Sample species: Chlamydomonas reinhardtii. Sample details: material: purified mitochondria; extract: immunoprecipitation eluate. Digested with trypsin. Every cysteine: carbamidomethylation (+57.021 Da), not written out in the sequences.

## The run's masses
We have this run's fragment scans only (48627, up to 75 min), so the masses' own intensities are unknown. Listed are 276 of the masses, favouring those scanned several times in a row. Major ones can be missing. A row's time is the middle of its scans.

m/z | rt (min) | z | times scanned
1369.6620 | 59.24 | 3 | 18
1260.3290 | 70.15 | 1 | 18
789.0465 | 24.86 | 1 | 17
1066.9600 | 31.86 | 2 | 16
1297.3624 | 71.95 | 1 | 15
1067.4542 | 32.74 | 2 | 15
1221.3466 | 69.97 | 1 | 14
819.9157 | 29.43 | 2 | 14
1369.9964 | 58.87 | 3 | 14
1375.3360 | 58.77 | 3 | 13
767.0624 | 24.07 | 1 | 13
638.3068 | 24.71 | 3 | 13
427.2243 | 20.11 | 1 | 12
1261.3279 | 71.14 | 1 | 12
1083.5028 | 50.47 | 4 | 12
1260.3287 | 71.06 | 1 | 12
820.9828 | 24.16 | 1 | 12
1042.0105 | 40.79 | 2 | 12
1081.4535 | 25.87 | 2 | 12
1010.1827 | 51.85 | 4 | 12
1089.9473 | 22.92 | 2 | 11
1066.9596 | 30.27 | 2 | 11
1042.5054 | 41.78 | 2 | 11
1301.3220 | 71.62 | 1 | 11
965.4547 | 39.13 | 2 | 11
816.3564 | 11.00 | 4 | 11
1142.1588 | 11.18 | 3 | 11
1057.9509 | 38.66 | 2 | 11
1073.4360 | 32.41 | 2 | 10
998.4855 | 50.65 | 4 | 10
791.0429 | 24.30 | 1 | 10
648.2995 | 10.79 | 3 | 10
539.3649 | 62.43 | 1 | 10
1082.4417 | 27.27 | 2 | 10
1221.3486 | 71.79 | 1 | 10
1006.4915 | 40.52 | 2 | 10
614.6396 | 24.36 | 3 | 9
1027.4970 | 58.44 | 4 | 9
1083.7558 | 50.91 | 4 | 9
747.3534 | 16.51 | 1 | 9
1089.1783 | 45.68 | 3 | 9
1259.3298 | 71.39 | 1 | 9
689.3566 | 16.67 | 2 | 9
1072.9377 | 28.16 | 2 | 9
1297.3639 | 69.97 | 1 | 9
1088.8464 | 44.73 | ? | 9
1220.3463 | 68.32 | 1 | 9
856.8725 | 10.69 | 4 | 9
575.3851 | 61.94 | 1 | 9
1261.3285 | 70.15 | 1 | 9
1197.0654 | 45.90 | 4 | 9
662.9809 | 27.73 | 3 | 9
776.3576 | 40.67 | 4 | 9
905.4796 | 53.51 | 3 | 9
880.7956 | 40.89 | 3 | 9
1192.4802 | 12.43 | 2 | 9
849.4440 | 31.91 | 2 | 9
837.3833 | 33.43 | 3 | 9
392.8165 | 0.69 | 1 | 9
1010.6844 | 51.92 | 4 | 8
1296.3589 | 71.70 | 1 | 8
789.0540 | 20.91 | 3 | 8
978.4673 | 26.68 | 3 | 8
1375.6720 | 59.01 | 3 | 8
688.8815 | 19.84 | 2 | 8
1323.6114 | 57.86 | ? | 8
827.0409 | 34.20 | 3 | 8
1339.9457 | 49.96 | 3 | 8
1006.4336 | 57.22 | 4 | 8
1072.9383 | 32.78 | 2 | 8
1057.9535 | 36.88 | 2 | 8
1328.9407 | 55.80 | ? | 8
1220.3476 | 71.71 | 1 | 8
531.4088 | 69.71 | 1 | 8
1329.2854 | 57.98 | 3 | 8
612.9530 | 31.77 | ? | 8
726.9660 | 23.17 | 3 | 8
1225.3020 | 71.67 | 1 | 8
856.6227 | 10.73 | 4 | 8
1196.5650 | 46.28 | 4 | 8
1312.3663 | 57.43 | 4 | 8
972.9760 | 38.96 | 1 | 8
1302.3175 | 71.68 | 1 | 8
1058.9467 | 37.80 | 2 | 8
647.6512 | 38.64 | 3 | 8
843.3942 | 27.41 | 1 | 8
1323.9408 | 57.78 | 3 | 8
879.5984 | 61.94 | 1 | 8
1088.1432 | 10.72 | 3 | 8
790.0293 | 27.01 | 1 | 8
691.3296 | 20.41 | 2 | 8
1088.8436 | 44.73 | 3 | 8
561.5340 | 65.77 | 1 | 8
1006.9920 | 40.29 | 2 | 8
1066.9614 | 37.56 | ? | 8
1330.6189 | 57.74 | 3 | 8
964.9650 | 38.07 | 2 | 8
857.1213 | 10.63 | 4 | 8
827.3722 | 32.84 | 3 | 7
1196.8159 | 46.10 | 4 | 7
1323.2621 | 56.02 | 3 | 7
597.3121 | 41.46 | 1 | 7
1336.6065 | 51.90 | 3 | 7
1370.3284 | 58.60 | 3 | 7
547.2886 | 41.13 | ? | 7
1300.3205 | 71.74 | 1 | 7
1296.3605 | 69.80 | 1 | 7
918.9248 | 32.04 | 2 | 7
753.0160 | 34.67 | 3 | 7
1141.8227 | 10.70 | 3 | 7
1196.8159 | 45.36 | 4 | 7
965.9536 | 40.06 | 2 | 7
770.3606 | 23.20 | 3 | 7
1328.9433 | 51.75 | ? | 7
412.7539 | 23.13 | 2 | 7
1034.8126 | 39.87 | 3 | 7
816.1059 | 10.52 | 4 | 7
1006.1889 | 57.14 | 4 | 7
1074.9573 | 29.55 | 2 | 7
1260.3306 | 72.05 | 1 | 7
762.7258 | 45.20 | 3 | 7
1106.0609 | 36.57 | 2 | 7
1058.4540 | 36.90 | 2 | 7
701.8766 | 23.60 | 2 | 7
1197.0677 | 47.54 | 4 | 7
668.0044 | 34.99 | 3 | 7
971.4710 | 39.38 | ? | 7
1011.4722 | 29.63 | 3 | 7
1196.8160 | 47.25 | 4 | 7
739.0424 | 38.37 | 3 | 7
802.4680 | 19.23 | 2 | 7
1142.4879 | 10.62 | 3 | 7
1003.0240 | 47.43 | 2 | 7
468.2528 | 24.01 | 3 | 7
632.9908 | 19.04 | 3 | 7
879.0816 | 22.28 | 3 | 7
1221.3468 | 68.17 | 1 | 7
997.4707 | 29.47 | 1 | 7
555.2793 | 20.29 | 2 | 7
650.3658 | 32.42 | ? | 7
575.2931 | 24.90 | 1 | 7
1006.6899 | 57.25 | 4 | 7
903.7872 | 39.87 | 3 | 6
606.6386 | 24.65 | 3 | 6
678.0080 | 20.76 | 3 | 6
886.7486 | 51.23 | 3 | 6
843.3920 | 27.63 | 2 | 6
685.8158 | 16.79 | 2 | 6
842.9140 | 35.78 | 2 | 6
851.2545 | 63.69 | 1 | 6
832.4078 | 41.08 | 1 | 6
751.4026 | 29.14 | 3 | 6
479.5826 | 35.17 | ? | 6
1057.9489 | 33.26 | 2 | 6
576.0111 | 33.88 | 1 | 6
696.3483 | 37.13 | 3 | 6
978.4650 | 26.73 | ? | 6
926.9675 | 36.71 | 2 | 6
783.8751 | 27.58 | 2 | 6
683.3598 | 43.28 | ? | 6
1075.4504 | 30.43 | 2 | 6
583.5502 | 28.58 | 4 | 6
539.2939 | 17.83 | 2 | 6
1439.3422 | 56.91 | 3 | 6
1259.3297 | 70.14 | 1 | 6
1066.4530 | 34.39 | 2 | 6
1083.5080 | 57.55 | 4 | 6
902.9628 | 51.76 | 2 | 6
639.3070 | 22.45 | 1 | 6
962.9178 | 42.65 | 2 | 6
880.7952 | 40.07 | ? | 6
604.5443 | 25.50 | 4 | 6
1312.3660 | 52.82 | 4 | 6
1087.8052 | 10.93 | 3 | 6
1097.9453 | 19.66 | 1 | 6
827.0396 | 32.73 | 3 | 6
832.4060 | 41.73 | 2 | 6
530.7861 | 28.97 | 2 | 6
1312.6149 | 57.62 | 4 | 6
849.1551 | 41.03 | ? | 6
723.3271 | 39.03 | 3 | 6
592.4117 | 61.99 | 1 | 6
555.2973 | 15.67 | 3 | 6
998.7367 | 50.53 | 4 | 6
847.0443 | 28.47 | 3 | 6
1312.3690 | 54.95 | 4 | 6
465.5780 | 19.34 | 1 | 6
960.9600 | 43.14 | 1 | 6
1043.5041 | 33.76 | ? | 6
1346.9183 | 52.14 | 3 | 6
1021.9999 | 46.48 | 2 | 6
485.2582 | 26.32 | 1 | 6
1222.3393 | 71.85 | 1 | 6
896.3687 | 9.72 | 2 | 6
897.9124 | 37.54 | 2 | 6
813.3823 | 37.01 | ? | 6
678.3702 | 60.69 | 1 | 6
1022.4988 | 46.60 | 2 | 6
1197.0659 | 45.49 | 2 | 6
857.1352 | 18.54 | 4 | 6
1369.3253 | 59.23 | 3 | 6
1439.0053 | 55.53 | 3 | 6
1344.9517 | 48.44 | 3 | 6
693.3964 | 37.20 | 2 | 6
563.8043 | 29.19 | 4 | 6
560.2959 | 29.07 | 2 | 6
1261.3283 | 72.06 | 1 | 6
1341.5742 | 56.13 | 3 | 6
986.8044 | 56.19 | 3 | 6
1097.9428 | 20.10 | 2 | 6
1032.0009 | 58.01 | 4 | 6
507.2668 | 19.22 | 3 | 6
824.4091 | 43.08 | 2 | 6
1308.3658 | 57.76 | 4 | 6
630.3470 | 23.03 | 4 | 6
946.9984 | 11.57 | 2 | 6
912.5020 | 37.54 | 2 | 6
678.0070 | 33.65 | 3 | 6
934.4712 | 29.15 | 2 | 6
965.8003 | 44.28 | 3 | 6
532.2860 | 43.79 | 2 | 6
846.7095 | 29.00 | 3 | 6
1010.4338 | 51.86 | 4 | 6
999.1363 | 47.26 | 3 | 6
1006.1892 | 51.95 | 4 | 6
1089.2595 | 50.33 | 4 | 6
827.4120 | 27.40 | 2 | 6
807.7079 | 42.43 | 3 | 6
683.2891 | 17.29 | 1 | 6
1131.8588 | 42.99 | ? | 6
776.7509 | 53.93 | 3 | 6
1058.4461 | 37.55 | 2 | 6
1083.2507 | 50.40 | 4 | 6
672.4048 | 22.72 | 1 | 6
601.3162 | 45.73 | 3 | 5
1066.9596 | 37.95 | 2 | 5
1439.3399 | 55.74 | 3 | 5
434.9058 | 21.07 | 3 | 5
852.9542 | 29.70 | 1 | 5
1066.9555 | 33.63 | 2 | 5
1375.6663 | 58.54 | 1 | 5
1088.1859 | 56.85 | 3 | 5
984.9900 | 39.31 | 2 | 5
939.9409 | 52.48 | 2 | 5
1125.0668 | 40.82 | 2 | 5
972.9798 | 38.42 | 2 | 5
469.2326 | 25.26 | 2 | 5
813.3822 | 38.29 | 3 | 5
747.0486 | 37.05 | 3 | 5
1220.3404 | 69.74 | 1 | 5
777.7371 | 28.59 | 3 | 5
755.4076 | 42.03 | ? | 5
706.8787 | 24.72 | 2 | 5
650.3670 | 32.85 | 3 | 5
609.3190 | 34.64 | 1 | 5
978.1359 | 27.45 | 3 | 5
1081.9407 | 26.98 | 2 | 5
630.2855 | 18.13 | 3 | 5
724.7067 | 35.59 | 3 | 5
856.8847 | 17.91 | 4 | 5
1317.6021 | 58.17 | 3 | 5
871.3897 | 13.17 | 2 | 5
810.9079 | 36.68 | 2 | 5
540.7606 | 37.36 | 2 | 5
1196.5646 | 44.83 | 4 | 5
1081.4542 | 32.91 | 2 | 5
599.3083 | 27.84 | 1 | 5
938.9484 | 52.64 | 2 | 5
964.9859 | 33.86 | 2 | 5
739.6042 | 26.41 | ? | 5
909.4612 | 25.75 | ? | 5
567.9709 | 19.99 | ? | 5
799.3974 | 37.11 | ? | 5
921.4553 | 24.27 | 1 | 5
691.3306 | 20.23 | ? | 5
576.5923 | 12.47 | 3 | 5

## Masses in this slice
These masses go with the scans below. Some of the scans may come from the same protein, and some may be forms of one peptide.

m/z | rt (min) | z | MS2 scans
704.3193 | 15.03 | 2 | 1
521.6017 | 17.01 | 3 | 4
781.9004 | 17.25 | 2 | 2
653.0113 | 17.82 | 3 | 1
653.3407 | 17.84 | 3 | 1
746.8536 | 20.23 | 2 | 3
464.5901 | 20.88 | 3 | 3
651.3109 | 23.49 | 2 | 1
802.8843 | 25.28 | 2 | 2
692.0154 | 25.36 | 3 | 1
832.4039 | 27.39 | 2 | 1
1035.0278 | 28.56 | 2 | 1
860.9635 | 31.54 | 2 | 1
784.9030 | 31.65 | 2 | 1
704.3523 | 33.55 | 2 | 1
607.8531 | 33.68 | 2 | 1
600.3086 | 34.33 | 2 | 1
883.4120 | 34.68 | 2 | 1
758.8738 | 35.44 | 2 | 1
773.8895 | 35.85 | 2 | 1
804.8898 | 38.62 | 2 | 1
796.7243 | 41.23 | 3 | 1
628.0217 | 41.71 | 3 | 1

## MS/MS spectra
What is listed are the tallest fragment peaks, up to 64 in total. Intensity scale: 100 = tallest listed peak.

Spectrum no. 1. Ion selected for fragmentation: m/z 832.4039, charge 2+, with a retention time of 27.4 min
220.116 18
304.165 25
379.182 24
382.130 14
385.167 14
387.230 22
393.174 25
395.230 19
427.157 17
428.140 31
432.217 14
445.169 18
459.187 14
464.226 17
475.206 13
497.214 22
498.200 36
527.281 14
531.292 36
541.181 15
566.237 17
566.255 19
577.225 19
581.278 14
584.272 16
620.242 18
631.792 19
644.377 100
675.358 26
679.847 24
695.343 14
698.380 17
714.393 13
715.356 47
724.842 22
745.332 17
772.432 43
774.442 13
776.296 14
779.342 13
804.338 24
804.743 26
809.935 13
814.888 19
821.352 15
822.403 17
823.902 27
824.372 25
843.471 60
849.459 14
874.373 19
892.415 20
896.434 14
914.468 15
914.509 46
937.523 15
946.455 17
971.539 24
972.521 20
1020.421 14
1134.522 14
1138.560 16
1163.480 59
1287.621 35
Peptide: SFAASNDGAAQLNLER
Est. probability: 0.99
Alternative assignments: none in contention
What each peak is: 304.165 -> y2; 531.292 -> y4; 644.377 -> y5; 679.847 -> y13++; 715.356 -> y14++; 772.432 -> y6; 821.352 -> b9; 823.902 -> precursor-NH3++; 843.471 -> y7; 874.373 -> b10-H2O; 914.509 -> y8; 971.539 -> y9; 1020.421 -> b11; 1287.621 -> y12

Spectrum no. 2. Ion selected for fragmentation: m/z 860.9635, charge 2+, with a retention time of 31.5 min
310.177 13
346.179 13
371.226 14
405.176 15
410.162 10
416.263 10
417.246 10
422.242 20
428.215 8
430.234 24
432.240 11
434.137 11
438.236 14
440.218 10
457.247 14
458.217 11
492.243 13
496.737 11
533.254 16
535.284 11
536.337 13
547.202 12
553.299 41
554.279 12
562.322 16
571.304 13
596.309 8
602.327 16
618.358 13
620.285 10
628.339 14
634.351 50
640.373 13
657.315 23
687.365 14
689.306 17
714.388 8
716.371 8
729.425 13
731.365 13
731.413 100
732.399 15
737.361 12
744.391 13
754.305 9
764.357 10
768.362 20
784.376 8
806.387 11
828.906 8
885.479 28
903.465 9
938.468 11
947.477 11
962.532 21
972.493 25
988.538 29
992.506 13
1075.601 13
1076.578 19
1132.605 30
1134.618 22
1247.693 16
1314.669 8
Peptide: LSSSTLGSSGLPPVQYK
Est. probability: 0.90
Alternative assignments: none in contention
What each peak is: 310.177 -> y2; 422.242 -> int PPVQ; 438.236 -> y3; 571.304 -> b6-H2O; 628.339 -> b7-H2O; 634.351 -> y5; 714.388 -> y6-NH3; 731.413 -> y6; 972.493 -> b11-H2O; 988.538 -> y9; 1132.605 -> y11

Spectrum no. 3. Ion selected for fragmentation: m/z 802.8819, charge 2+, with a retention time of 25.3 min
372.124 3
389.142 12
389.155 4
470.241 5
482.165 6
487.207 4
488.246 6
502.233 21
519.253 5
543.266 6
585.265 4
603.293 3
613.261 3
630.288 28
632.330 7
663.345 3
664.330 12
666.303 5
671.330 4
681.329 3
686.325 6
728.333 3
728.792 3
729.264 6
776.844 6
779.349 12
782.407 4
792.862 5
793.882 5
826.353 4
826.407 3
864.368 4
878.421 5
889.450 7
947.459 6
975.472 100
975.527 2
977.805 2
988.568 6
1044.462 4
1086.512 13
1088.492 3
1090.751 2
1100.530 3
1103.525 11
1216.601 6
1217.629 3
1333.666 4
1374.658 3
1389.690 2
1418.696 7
Peptide: WSDLQPVDSETATR
Est. probability: 0.99
Alternative assignments: none in contention
What each peak is: 389.142 -> b3; 488.246 -> y9++; 502.233 -> b4; 543.266 -> y10-H2O++; 613.261 -> b5-NH3; 630.288 -> b5; 664.330 -> y6; 779.349 -> y7; 793.882 -> precursor-H2O++; 826.407 -> b7; 878.421 -> y8; 975.472 -> y9; 1086.512 -> y10-NH3; 1103.525 -> y10; 1216.601 -> y11; 1418.696 -> y13

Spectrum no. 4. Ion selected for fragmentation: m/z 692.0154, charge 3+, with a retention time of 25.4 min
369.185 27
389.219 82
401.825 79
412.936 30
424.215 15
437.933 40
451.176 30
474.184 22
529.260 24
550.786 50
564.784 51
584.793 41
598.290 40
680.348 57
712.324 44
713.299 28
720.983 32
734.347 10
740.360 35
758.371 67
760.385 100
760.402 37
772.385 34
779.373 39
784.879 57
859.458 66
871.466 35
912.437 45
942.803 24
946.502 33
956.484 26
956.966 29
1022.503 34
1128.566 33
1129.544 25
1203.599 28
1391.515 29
Peptide: KDAVATGDIEGASVEELNQK
Est. probability: 0.90
Alternative assignments: none in contention
What each peak is: 389.219 -> y3; 529.260 -> b11++; 564.784 -> b12++; 740.360 -> b8-H2O; 758.371 -> b8; 760.385 -> y6; 859.458 -> y7; 871.466 -> b9; 946.502 -> y8; 1128.566 -> b12; 1203.599 -> y11

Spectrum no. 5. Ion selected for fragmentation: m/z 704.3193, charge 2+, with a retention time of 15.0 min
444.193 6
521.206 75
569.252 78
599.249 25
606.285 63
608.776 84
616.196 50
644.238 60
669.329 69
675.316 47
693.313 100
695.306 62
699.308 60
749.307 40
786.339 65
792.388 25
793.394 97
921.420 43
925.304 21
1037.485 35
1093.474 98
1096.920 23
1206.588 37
Peptide: SNIGDEVSSESAGR
Est. probability: 0.90
Alternative assignments: none in contention
What each peak is: 606.285 -> y6; 675.316 -> y7-H2O; 693.313 -> y7; 695.306 -> precursor-H2O++; 792.388 -> y8; 921.420 -> y9; 1093.474 -> y11

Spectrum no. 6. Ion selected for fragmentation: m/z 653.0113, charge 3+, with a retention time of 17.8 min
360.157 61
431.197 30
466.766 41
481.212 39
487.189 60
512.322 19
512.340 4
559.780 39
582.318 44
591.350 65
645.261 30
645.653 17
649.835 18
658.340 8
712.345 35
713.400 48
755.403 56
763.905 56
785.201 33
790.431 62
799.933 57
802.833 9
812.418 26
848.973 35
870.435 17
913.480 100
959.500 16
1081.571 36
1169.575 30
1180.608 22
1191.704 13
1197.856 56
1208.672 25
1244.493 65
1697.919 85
Peptide: MEVATDEPRTPIKQDVK
Est. probability: 0.90
Alternative assignments: none in contention
What each peak is: 360.157 -> b3; 431.197 -> b4; 582.318 -> int PIKQD; 591.350 -> y10++; 713.400 -> y12++; 755.403 -> y13-NH3++; 763.905 -> y13++; 790.431 -> y14-H2O++; 848.973 -> y15++; 913.480 -> y16++

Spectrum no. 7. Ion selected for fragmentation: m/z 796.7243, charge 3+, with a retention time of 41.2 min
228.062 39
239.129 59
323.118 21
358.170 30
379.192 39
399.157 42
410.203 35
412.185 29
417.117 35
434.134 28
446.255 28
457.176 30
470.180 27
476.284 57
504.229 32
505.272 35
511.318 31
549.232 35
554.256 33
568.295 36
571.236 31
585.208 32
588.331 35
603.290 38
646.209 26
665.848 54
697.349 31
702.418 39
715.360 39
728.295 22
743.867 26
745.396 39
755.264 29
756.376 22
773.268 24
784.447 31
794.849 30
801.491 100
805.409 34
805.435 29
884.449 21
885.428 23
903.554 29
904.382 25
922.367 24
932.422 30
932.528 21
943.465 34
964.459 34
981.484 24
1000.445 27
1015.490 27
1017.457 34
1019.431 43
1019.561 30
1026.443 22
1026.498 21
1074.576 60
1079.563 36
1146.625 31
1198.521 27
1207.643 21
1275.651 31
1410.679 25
Peptide: LIDTCGLEDPEAGDTVNLGALSK
Est. probability: 0.90
Alternative assignments: none in contention
What each peak is: 603.290 -> b5; 702.418 -> y7; 743.867 -> y15++; 784.447 -> y8-NH3; 801.491 -> y8; 884.449 -> y18-H2O++; 964.459 -> y19-H2O++; 1015.490 -> y20-NH3++; 1017.457 -> b9; 1074.576 -> y11

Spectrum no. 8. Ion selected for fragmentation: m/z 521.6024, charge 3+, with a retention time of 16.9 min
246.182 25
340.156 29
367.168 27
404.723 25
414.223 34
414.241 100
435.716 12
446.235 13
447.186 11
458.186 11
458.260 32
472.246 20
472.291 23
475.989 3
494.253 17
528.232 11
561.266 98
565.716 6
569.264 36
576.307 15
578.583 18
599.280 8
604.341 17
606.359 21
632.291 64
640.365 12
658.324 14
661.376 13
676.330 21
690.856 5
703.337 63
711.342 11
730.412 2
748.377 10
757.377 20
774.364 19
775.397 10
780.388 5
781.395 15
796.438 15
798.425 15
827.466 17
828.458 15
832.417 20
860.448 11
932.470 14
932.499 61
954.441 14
Peptide: YGKPETLAAADEAAR
Est. probability: 0.90
Alternative assignments: none in contention
What each peak is: 435.716 -> y9-NH3++; 446.235 -> b4; 561.266 -> y5; 599.280 -> y12-NH3++; 632.291 -> y6; 658.324 -> b6-H2O; 676.330 -> b6; 703.337 -> y7; 774.364 -> y8; 860.448 -> b8

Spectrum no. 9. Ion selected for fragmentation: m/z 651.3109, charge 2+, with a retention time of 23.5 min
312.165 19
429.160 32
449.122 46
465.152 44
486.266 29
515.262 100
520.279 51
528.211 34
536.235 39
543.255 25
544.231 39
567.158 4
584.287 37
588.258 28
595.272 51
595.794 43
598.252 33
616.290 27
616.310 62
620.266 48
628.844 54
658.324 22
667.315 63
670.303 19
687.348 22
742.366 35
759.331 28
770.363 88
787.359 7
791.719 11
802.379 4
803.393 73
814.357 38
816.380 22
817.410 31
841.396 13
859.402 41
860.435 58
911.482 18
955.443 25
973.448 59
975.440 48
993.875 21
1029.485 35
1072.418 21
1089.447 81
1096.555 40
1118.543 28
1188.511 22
Peptide: LVDDGWTGEPGR
Est. probability: 0.99
Alternative assignments: none in contention
What each peak is: 312.165 -> y3-NH3; 515.262 -> y5; 536.235 -> y10-H2O++; 616.310 -> y6; 787.359 -> b7; 802.379 -> y7; 841.396 -> y8-H2O; 859.402 -> y8; 1072.418 -> y10-NH3; 1089.447 -> y10; 1188.511 -> y11

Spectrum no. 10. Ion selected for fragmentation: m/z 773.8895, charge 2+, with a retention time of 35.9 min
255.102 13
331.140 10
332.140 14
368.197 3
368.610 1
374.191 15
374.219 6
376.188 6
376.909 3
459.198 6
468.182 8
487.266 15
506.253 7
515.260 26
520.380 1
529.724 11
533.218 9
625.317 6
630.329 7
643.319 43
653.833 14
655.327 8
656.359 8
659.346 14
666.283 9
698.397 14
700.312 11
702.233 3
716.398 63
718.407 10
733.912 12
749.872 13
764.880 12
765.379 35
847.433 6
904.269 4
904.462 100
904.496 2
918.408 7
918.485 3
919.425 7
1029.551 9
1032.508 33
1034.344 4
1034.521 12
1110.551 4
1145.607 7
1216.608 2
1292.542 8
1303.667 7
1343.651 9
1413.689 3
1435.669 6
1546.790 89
Peptide: WGSAIQGMPLTETR
Est. probability: 0.99
Alternative assignments: none in contention
What each peak is: 331.140 -> b3; 487.266 -> a5; 506.253 -> y4; 515.260 -> b5; 625.317 -> b6-H2O; 643.319 -> b6; 698.397 -> y6-H2O; 716.398 -> y6; 764.880 -> precursor-H2O++; 765.379 -> precursor-NH3++; 847.433 -> y7; 904.462 -> y8; 1032.508 -> y9; 1145.607 -> y10; 1303.667 -> y12; 1343.651 -> y13-NH3

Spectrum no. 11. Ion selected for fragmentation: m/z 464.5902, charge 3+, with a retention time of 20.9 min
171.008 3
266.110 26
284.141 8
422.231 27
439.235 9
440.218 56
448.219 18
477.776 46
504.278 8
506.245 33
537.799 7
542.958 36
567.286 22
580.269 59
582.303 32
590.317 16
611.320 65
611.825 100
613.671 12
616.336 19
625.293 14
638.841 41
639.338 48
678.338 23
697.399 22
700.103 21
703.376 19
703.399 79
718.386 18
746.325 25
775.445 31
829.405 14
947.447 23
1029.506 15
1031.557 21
Peptide: no peptide assigned

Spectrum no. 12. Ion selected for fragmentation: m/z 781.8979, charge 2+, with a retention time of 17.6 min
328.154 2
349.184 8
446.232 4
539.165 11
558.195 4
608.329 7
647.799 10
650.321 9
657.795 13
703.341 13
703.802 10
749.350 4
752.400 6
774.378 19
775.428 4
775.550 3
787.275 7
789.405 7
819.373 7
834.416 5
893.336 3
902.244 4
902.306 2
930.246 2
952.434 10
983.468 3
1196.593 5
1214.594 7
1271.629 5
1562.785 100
Same neutral mass as scan 8, at another charge. The peaks in common include that scan's b4, y7 and y8.
Peptide: YGKPETLAAADEAAR
Est. probability: 0.90
Alternative assignments: none in contention
What each peak is: 349.184 -> b3; 446.232 -> b4; 650.321 -> b13-H2O++; 703.341 -> y7; 774.378 -> y8; 789.405 -> b7; 1196.593 -> y12-H2O; 1214.594 -> y12

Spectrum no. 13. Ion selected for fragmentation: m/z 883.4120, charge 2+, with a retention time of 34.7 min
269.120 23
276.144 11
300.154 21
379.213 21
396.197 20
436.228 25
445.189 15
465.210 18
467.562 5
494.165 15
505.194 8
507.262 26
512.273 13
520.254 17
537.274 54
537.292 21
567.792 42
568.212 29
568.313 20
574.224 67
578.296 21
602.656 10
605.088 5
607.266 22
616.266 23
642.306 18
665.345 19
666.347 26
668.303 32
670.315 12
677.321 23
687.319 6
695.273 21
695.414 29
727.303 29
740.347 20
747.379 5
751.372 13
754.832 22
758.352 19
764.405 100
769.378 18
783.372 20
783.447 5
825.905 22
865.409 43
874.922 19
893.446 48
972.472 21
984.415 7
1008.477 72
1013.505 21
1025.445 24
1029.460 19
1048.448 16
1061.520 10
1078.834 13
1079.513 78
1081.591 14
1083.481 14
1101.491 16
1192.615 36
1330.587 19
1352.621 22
Peptide: EAGGVCIADEVQTGFGR
Est. probability: 0.99
Alternative assignments: none in contention
What each peak is: 300.154 -> int IAD; 379.213 -> y3; 436.228 -> y4; 520.254 -> y5-NH3; 537.274 -> y5; 574.224 -> b6; 665.345 -> y6; 668.303 -> y12-NH3++; 687.319 -> b7; 740.347 -> b8-H2O; 747.379 -> y7-NH3; 758.352 -> b8; 764.405 -> y7; 783.372 -> y15++; 893.446 -> y8; 984.415 -> b10-H2O; 1008.477 -> y9; 1061.520 -> y10-H2O; 1079.513 -> y10; 1083.481 -> b11-H2O; 1101.491 -> b11; 1192.615 -> y11; 1330.587 -> b13; 1352.621 -> y12

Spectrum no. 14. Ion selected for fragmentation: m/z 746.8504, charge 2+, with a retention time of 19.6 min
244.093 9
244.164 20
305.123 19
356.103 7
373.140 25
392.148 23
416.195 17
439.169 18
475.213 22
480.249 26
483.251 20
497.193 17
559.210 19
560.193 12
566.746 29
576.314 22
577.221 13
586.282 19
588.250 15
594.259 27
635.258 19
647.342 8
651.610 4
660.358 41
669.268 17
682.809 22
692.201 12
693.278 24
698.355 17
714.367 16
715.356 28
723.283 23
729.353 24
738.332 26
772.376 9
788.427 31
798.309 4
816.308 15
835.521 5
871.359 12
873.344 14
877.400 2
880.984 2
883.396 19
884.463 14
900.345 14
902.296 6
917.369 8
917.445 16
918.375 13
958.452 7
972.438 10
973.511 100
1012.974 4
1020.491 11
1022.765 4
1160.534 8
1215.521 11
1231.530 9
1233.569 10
Peptide: QDEFGQQTISDPK
Est. probability: 0.99
Alternative assignments: none in contention
What each peak is: 244.093 -> b2; 244.164 -> y2; 356.103 -> b3-NH3; 373.140 -> b3; 392.148 -> int DEF; 559.210 -> b5-H2O; 560.193 -> b5-NH3; 577.221 -> b5; 660.358 -> y6; 682.809 -> y12++; 738.332 -> precursor-NH3++; 788.427 -> y7; 816.308 -> b7-NH3; 917.369 -> b8-NH3; 973.511 -> y9; 1231.530 -> b11-H2O

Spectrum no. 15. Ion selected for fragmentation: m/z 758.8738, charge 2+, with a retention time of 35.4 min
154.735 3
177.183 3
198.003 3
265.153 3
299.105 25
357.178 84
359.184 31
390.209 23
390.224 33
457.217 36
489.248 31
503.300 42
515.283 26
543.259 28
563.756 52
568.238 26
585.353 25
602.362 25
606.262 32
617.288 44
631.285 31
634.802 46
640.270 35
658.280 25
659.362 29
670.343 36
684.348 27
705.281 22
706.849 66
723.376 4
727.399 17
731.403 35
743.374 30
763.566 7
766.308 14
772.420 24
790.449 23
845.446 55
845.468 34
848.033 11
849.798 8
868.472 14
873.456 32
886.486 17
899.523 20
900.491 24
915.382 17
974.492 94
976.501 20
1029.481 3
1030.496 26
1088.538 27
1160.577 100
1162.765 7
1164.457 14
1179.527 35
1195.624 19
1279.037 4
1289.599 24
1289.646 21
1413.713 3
Peptide: NLEWENEVLSQR
Est. probability: 0.99
Alternative assignments: none in contention
What each peak is: 357.178 -> b3; 390.209 -> y3; 503.300 -> y4; 543.259 -> b4; 602.362 -> y5; 731.403 -> y6; 845.446 -> y7; 915.382 -> b7; 974.492 -> y8; 1160.577 -> y9; 1289.599 -> y10

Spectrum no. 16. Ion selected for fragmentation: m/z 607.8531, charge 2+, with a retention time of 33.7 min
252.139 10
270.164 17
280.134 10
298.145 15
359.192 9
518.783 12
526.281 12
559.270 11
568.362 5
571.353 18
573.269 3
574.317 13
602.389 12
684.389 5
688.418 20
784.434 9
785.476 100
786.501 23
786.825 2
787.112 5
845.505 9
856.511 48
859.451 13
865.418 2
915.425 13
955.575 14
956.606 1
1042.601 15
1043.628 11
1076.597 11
Peptide: ATSVAPVTDIIK
Est. probability: 0.90
Alternative assignments: none in contention
What each peak is: 359.192 -> b4; 526.281 -> int PVTDI; 571.353 -> y5-H2O; 688.418 -> y6; 785.476 -> y7; 856.511 -> y8; 955.575 -> y9; 1042.601 -> y10

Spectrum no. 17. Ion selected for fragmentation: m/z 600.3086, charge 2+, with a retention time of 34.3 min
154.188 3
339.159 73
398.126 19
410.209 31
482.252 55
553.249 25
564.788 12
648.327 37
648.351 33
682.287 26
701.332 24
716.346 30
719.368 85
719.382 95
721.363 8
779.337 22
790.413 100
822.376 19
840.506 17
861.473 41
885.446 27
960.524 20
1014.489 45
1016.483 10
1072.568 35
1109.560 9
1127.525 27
Peptide: (-17.03)-QQVAAAMEQLK
Est. probability: 0.90
Alternative assignments: none in contention
What each peak is: 410.209 -> b4; 648.327 -> y5; 719.382 -> y6; 790.413 -> y7; 960.524 -> y9

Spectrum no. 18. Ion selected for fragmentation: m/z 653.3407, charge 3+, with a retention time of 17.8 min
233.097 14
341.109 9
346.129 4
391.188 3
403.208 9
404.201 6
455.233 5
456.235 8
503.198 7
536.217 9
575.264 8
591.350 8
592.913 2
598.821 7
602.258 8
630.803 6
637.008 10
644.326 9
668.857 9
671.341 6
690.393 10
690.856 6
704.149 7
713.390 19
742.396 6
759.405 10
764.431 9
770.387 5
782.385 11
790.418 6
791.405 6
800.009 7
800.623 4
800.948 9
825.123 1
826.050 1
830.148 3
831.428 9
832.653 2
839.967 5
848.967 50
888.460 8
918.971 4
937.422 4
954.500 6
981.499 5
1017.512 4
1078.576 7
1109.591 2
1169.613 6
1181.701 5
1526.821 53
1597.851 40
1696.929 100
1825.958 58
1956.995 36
Peptide: MEVATDEPRTPIKQDVK isolated at M+1
Est. probability: 0.75
Alternative assignments: none in contention
What each peak is: 233.097 -> a2; 591.350 -> y10++; 713.390 -> y12++; 790.418 -> y14-H2O++; 839.967 -> y15-H2O++; 848.967 -> y15++; 1181.701 -> y10; 1526.821 -> y13; 1597.851 -> y14; 1696.929 -> y15; 1825.958 -> y16

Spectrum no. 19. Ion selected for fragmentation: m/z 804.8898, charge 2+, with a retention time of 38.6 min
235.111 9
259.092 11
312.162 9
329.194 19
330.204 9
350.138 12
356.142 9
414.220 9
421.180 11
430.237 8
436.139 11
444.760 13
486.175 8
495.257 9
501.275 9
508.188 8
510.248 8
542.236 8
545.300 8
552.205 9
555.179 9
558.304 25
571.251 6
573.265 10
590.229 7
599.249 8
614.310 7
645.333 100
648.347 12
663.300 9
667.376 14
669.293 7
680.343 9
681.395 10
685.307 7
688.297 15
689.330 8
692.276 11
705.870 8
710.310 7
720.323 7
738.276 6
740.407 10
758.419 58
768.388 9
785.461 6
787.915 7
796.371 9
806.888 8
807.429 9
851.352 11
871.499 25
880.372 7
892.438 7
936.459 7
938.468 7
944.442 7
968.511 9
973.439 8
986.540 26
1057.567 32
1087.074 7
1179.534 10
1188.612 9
Peptide: YAADMADLISGATPGR
Est. probability: 0.99
Alternative assignments: none in contention
What each peak is: 235.111 -> b2; 312.162 -> y3-NH3; 329.194 -> y3; 421.180 -> b4; 430.237 -> y4; 501.275 -> y5; 552.205 -> b5; 558.304 -> y6; 645.333 -> y7; 738.276 -> b7; 740.407 -> y8-H2O; 758.419 -> y8; 796.371 -> precursor-NH3++; 851.352 -> b8; 871.499 -> y9; 968.511 -> y10-H2O; 986.540 -> y10; 1057.567 -> y11; 1179.534 -> b12; 1188.612 -> y12

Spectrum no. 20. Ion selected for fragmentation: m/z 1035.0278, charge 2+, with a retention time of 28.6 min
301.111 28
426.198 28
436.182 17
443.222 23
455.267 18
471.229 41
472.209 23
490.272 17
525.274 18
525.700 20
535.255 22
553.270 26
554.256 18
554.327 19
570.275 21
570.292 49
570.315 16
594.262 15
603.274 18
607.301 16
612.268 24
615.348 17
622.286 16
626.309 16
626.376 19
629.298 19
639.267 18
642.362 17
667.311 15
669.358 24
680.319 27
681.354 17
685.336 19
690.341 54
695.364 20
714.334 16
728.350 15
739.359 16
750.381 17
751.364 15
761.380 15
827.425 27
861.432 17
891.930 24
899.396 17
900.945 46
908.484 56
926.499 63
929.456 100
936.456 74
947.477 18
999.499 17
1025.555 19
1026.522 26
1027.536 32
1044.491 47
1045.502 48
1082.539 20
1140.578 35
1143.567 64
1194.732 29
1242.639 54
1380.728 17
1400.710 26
Peptide: VVAGQDVGTVVDPAAAEAAGGSK
Est. probability: 0.90
Alternative assignments: none in contention
What each peak is: 455.267 -> b5; 553.270 -> b6-NH3; 570.292 -> b6; 669.358 -> b7; 690.341 -> y8; 750.381 -> y17++; 761.380 -> y9; 827.425 -> b9; 891.930 -> y20-NH3++; 908.484 -> b10-H2O; 926.499 -> b10; 929.456 -> y11; 1025.555 -> b11; 1026.522 -> precursor-NH3++; 1044.491 -> y12; 1045.502 -> y12 13C; 1140.578 -> b12; 1143.567 -> y13; 1242.639 -> y14; 1400.710 -> y16

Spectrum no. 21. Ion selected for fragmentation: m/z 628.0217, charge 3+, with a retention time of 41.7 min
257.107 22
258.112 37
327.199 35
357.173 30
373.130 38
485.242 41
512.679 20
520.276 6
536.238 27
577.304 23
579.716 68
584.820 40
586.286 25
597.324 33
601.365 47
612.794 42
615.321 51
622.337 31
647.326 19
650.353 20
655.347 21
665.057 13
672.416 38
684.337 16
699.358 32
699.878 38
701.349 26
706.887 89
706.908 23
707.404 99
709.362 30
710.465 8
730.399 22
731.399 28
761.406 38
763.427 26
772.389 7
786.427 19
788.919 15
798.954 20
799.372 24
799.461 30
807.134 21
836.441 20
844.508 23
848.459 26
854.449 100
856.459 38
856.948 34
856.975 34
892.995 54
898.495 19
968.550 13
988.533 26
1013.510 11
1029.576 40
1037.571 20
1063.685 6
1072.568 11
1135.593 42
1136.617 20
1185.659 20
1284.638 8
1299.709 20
Peptide: VADALLAAQEDILKANAR
Est. probability: 0.90
Alternative assignments: none in contention
What each peak is: 357.173 -> b4; 622.337 -> precursor-NH3+++; 650.353 -> y12++; 672.416 -> y6; 706.887 -> y13++; 707.404 -> b8-H2O; 763.427 -> y14++; 798.954 -> y15++; 799.461 -> y15++ 13C; 836.441 -> b9-NH3; 856.459 -> y16++; 1029.576 -> y9; 1299.709 -> y12

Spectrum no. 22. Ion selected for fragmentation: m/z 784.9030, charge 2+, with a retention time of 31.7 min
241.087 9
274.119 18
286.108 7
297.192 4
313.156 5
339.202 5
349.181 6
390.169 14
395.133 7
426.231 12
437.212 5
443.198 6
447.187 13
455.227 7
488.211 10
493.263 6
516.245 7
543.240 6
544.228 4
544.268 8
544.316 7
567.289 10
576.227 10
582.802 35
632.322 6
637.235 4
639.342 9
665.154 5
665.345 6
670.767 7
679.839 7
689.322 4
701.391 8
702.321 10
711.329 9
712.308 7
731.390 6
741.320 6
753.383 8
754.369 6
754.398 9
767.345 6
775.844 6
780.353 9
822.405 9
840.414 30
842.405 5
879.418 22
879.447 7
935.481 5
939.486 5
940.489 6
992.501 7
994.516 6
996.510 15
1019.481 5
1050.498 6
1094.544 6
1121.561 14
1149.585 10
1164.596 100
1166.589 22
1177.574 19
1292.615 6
Peptide: FSGLPAGVSPYSTGTK
Est. probability: 0.90
Alternative assignments: none in contention
What each peak is: 274.119 -> b3-H2O; 339.202 -> int GLPA; 493.263 -> y5; 582.802 -> y12++; 639.342 -> y13++; 753.383 -> y7; 822.405 -> y8-H2O; 840.414 -> y8; 939.486 -> y9; 940.489 -> y9 13C; 996.510 -> y10; 1164.596 -> y12

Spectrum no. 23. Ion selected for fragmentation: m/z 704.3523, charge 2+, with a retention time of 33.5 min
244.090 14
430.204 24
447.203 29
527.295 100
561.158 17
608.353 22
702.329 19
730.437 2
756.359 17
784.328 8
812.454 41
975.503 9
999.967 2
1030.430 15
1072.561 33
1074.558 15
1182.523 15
Peptide: YTAPYWVPPSAR
Est. probability: 0.90
Alternative assignments: none in contention
What each peak is: 447.203 -> int PYW; 527.295 -> y5; 608.353 -> y6-H2O; 812.454 -> y7; 975.503 -> y8; 1072.561 -> y9

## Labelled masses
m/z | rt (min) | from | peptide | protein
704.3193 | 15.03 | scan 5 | SNIGDEVSSESAGR | P-type ATPase A domain-containing protein (A0A2K3CRZ5)
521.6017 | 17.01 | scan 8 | YGKPETLAAADEAAR | Uncharacterized protein (A0A2K3DBX4)
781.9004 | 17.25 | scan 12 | YGKPETLAAADEAAR | Uncharacterized protein (A0A2K3DBX4)
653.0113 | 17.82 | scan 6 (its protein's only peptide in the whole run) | MEVATDEPRTPIKQDVK | ppa1 (rests on one peptide)
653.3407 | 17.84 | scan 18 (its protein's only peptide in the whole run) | MEVATDEPRTPIKQDVK isolated at M+1 (uncertain) | ppa1, if the peptide is right (rests on one peptide)
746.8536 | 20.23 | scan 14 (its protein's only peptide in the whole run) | QDEFGQQTISDPK | DUF218 domain-containing protein (A8JB02) (rests on one peptide)
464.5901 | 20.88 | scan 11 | unknown | -
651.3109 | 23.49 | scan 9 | LVDDGWTGEPGR | Flagellar associated protein (A0A2K3DX53)
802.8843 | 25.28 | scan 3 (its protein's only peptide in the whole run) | WSDLQPVDSETATR | RSP9 (rests on one peptide)
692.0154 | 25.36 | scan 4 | KDAVATGDIEGASVEELNQK | DRC4
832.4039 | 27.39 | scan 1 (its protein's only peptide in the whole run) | SFAASNDGAAQLNLER | RSP8 (rests on one peptide)
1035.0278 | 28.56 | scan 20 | VVAGQDVGTVVDPAAAEAAGGSK | glutamate-5-semialdehyde dehydrogenase (A0A2K3DVH9)
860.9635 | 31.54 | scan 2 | LSSSTLGSSGLPPVQYK | Uncharacterized protein (A0A2K3D7C7)
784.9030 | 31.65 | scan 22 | FSGLPAGVSPYSTGTK | Uncharacterized protein (A0A2K3D7C7)
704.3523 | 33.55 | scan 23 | YTAPYWVPPSAR | Uncharacterized protein (A0A2K3DBX4)
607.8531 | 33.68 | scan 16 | ATSVAPVTDIIK | P-type ATPase A domain-containing protein (A0A2K3CRZ5)
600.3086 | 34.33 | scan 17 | (-17.03)-QQVAAAMEQLK | Flagellar associated protein (A0A2K3DX53)
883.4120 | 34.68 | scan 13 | EAGGVCIADEVQTGFGR | alanine--glyoxylate transaminase (A0A2K3DXV2)
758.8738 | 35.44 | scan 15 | NLEWENEVLSQR | DRC4
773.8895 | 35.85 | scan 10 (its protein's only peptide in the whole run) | WGSAIQGMPLTETR | Uncharacterized protein (A8HSW0) (rests on one peptide)
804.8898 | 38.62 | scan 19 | YAADMADLISGATPGR | alanine--glyoxylate transaminase (A0A2K3DXV2)
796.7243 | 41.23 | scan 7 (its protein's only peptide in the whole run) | LIDTCGLEDPEAGDTVNLGALSK | TOC34 (rests on one peptide)
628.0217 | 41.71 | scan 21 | VADALLAAQEDILKANAR | glutamate-5-semialdehyde dehydrogenase (A0A2K3DVH9)

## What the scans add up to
- Scans 2 and 22: 2 peptides of Uncharacterized protein (CHLRE_11g467582v5, A0A2K3D7C7). These scans cover residues 102-134 of its 189 residues.
- Scans 4 and 15: 2 peptides of Dynein regulatory complex subunit 4 (DRC4, Q7XJ96). These scans cover residues 14-33 and 322-333 of its 471 residues.
- Scans 5 and 16: 2 peptides of P-type ATPase A domain-containing protein (CHLRE_17g744447v5, A0A2K3CRZ5). These scans cover residues 276-289 and 1025-1036 of its 1285 residues.
- Scans 8, 12 and 23: 2 peptides of Uncharacterized protein (CHLRE_10g461650v5, A0A2K3DBX4). These scans cover residues 54-65 and 190-204 of its 249 residues.
- Scans 9 and 17: 2 peptides of Flagellar associated protein (CHLRE_03g171900v5, A0A2K3DX53). These scans cover residues 118-129 and 497-507 of its 535 residues.
- Scans 13 and 19: 2 peptides of alanine--glyoxylate transaminase (CHLRE_03g182800v5, A0A2K3DXV2). These scans cover residues 196-211 and 243-259 of its 437 residues.
- Scans 20 and 21: 2 peptides of glutamate-5-semialdehyde dehydrogenase (CHLRE_03g146527v5, A0A2K3DVH9). These scans cover residues 183-205 and 242-259 of its 664 residues.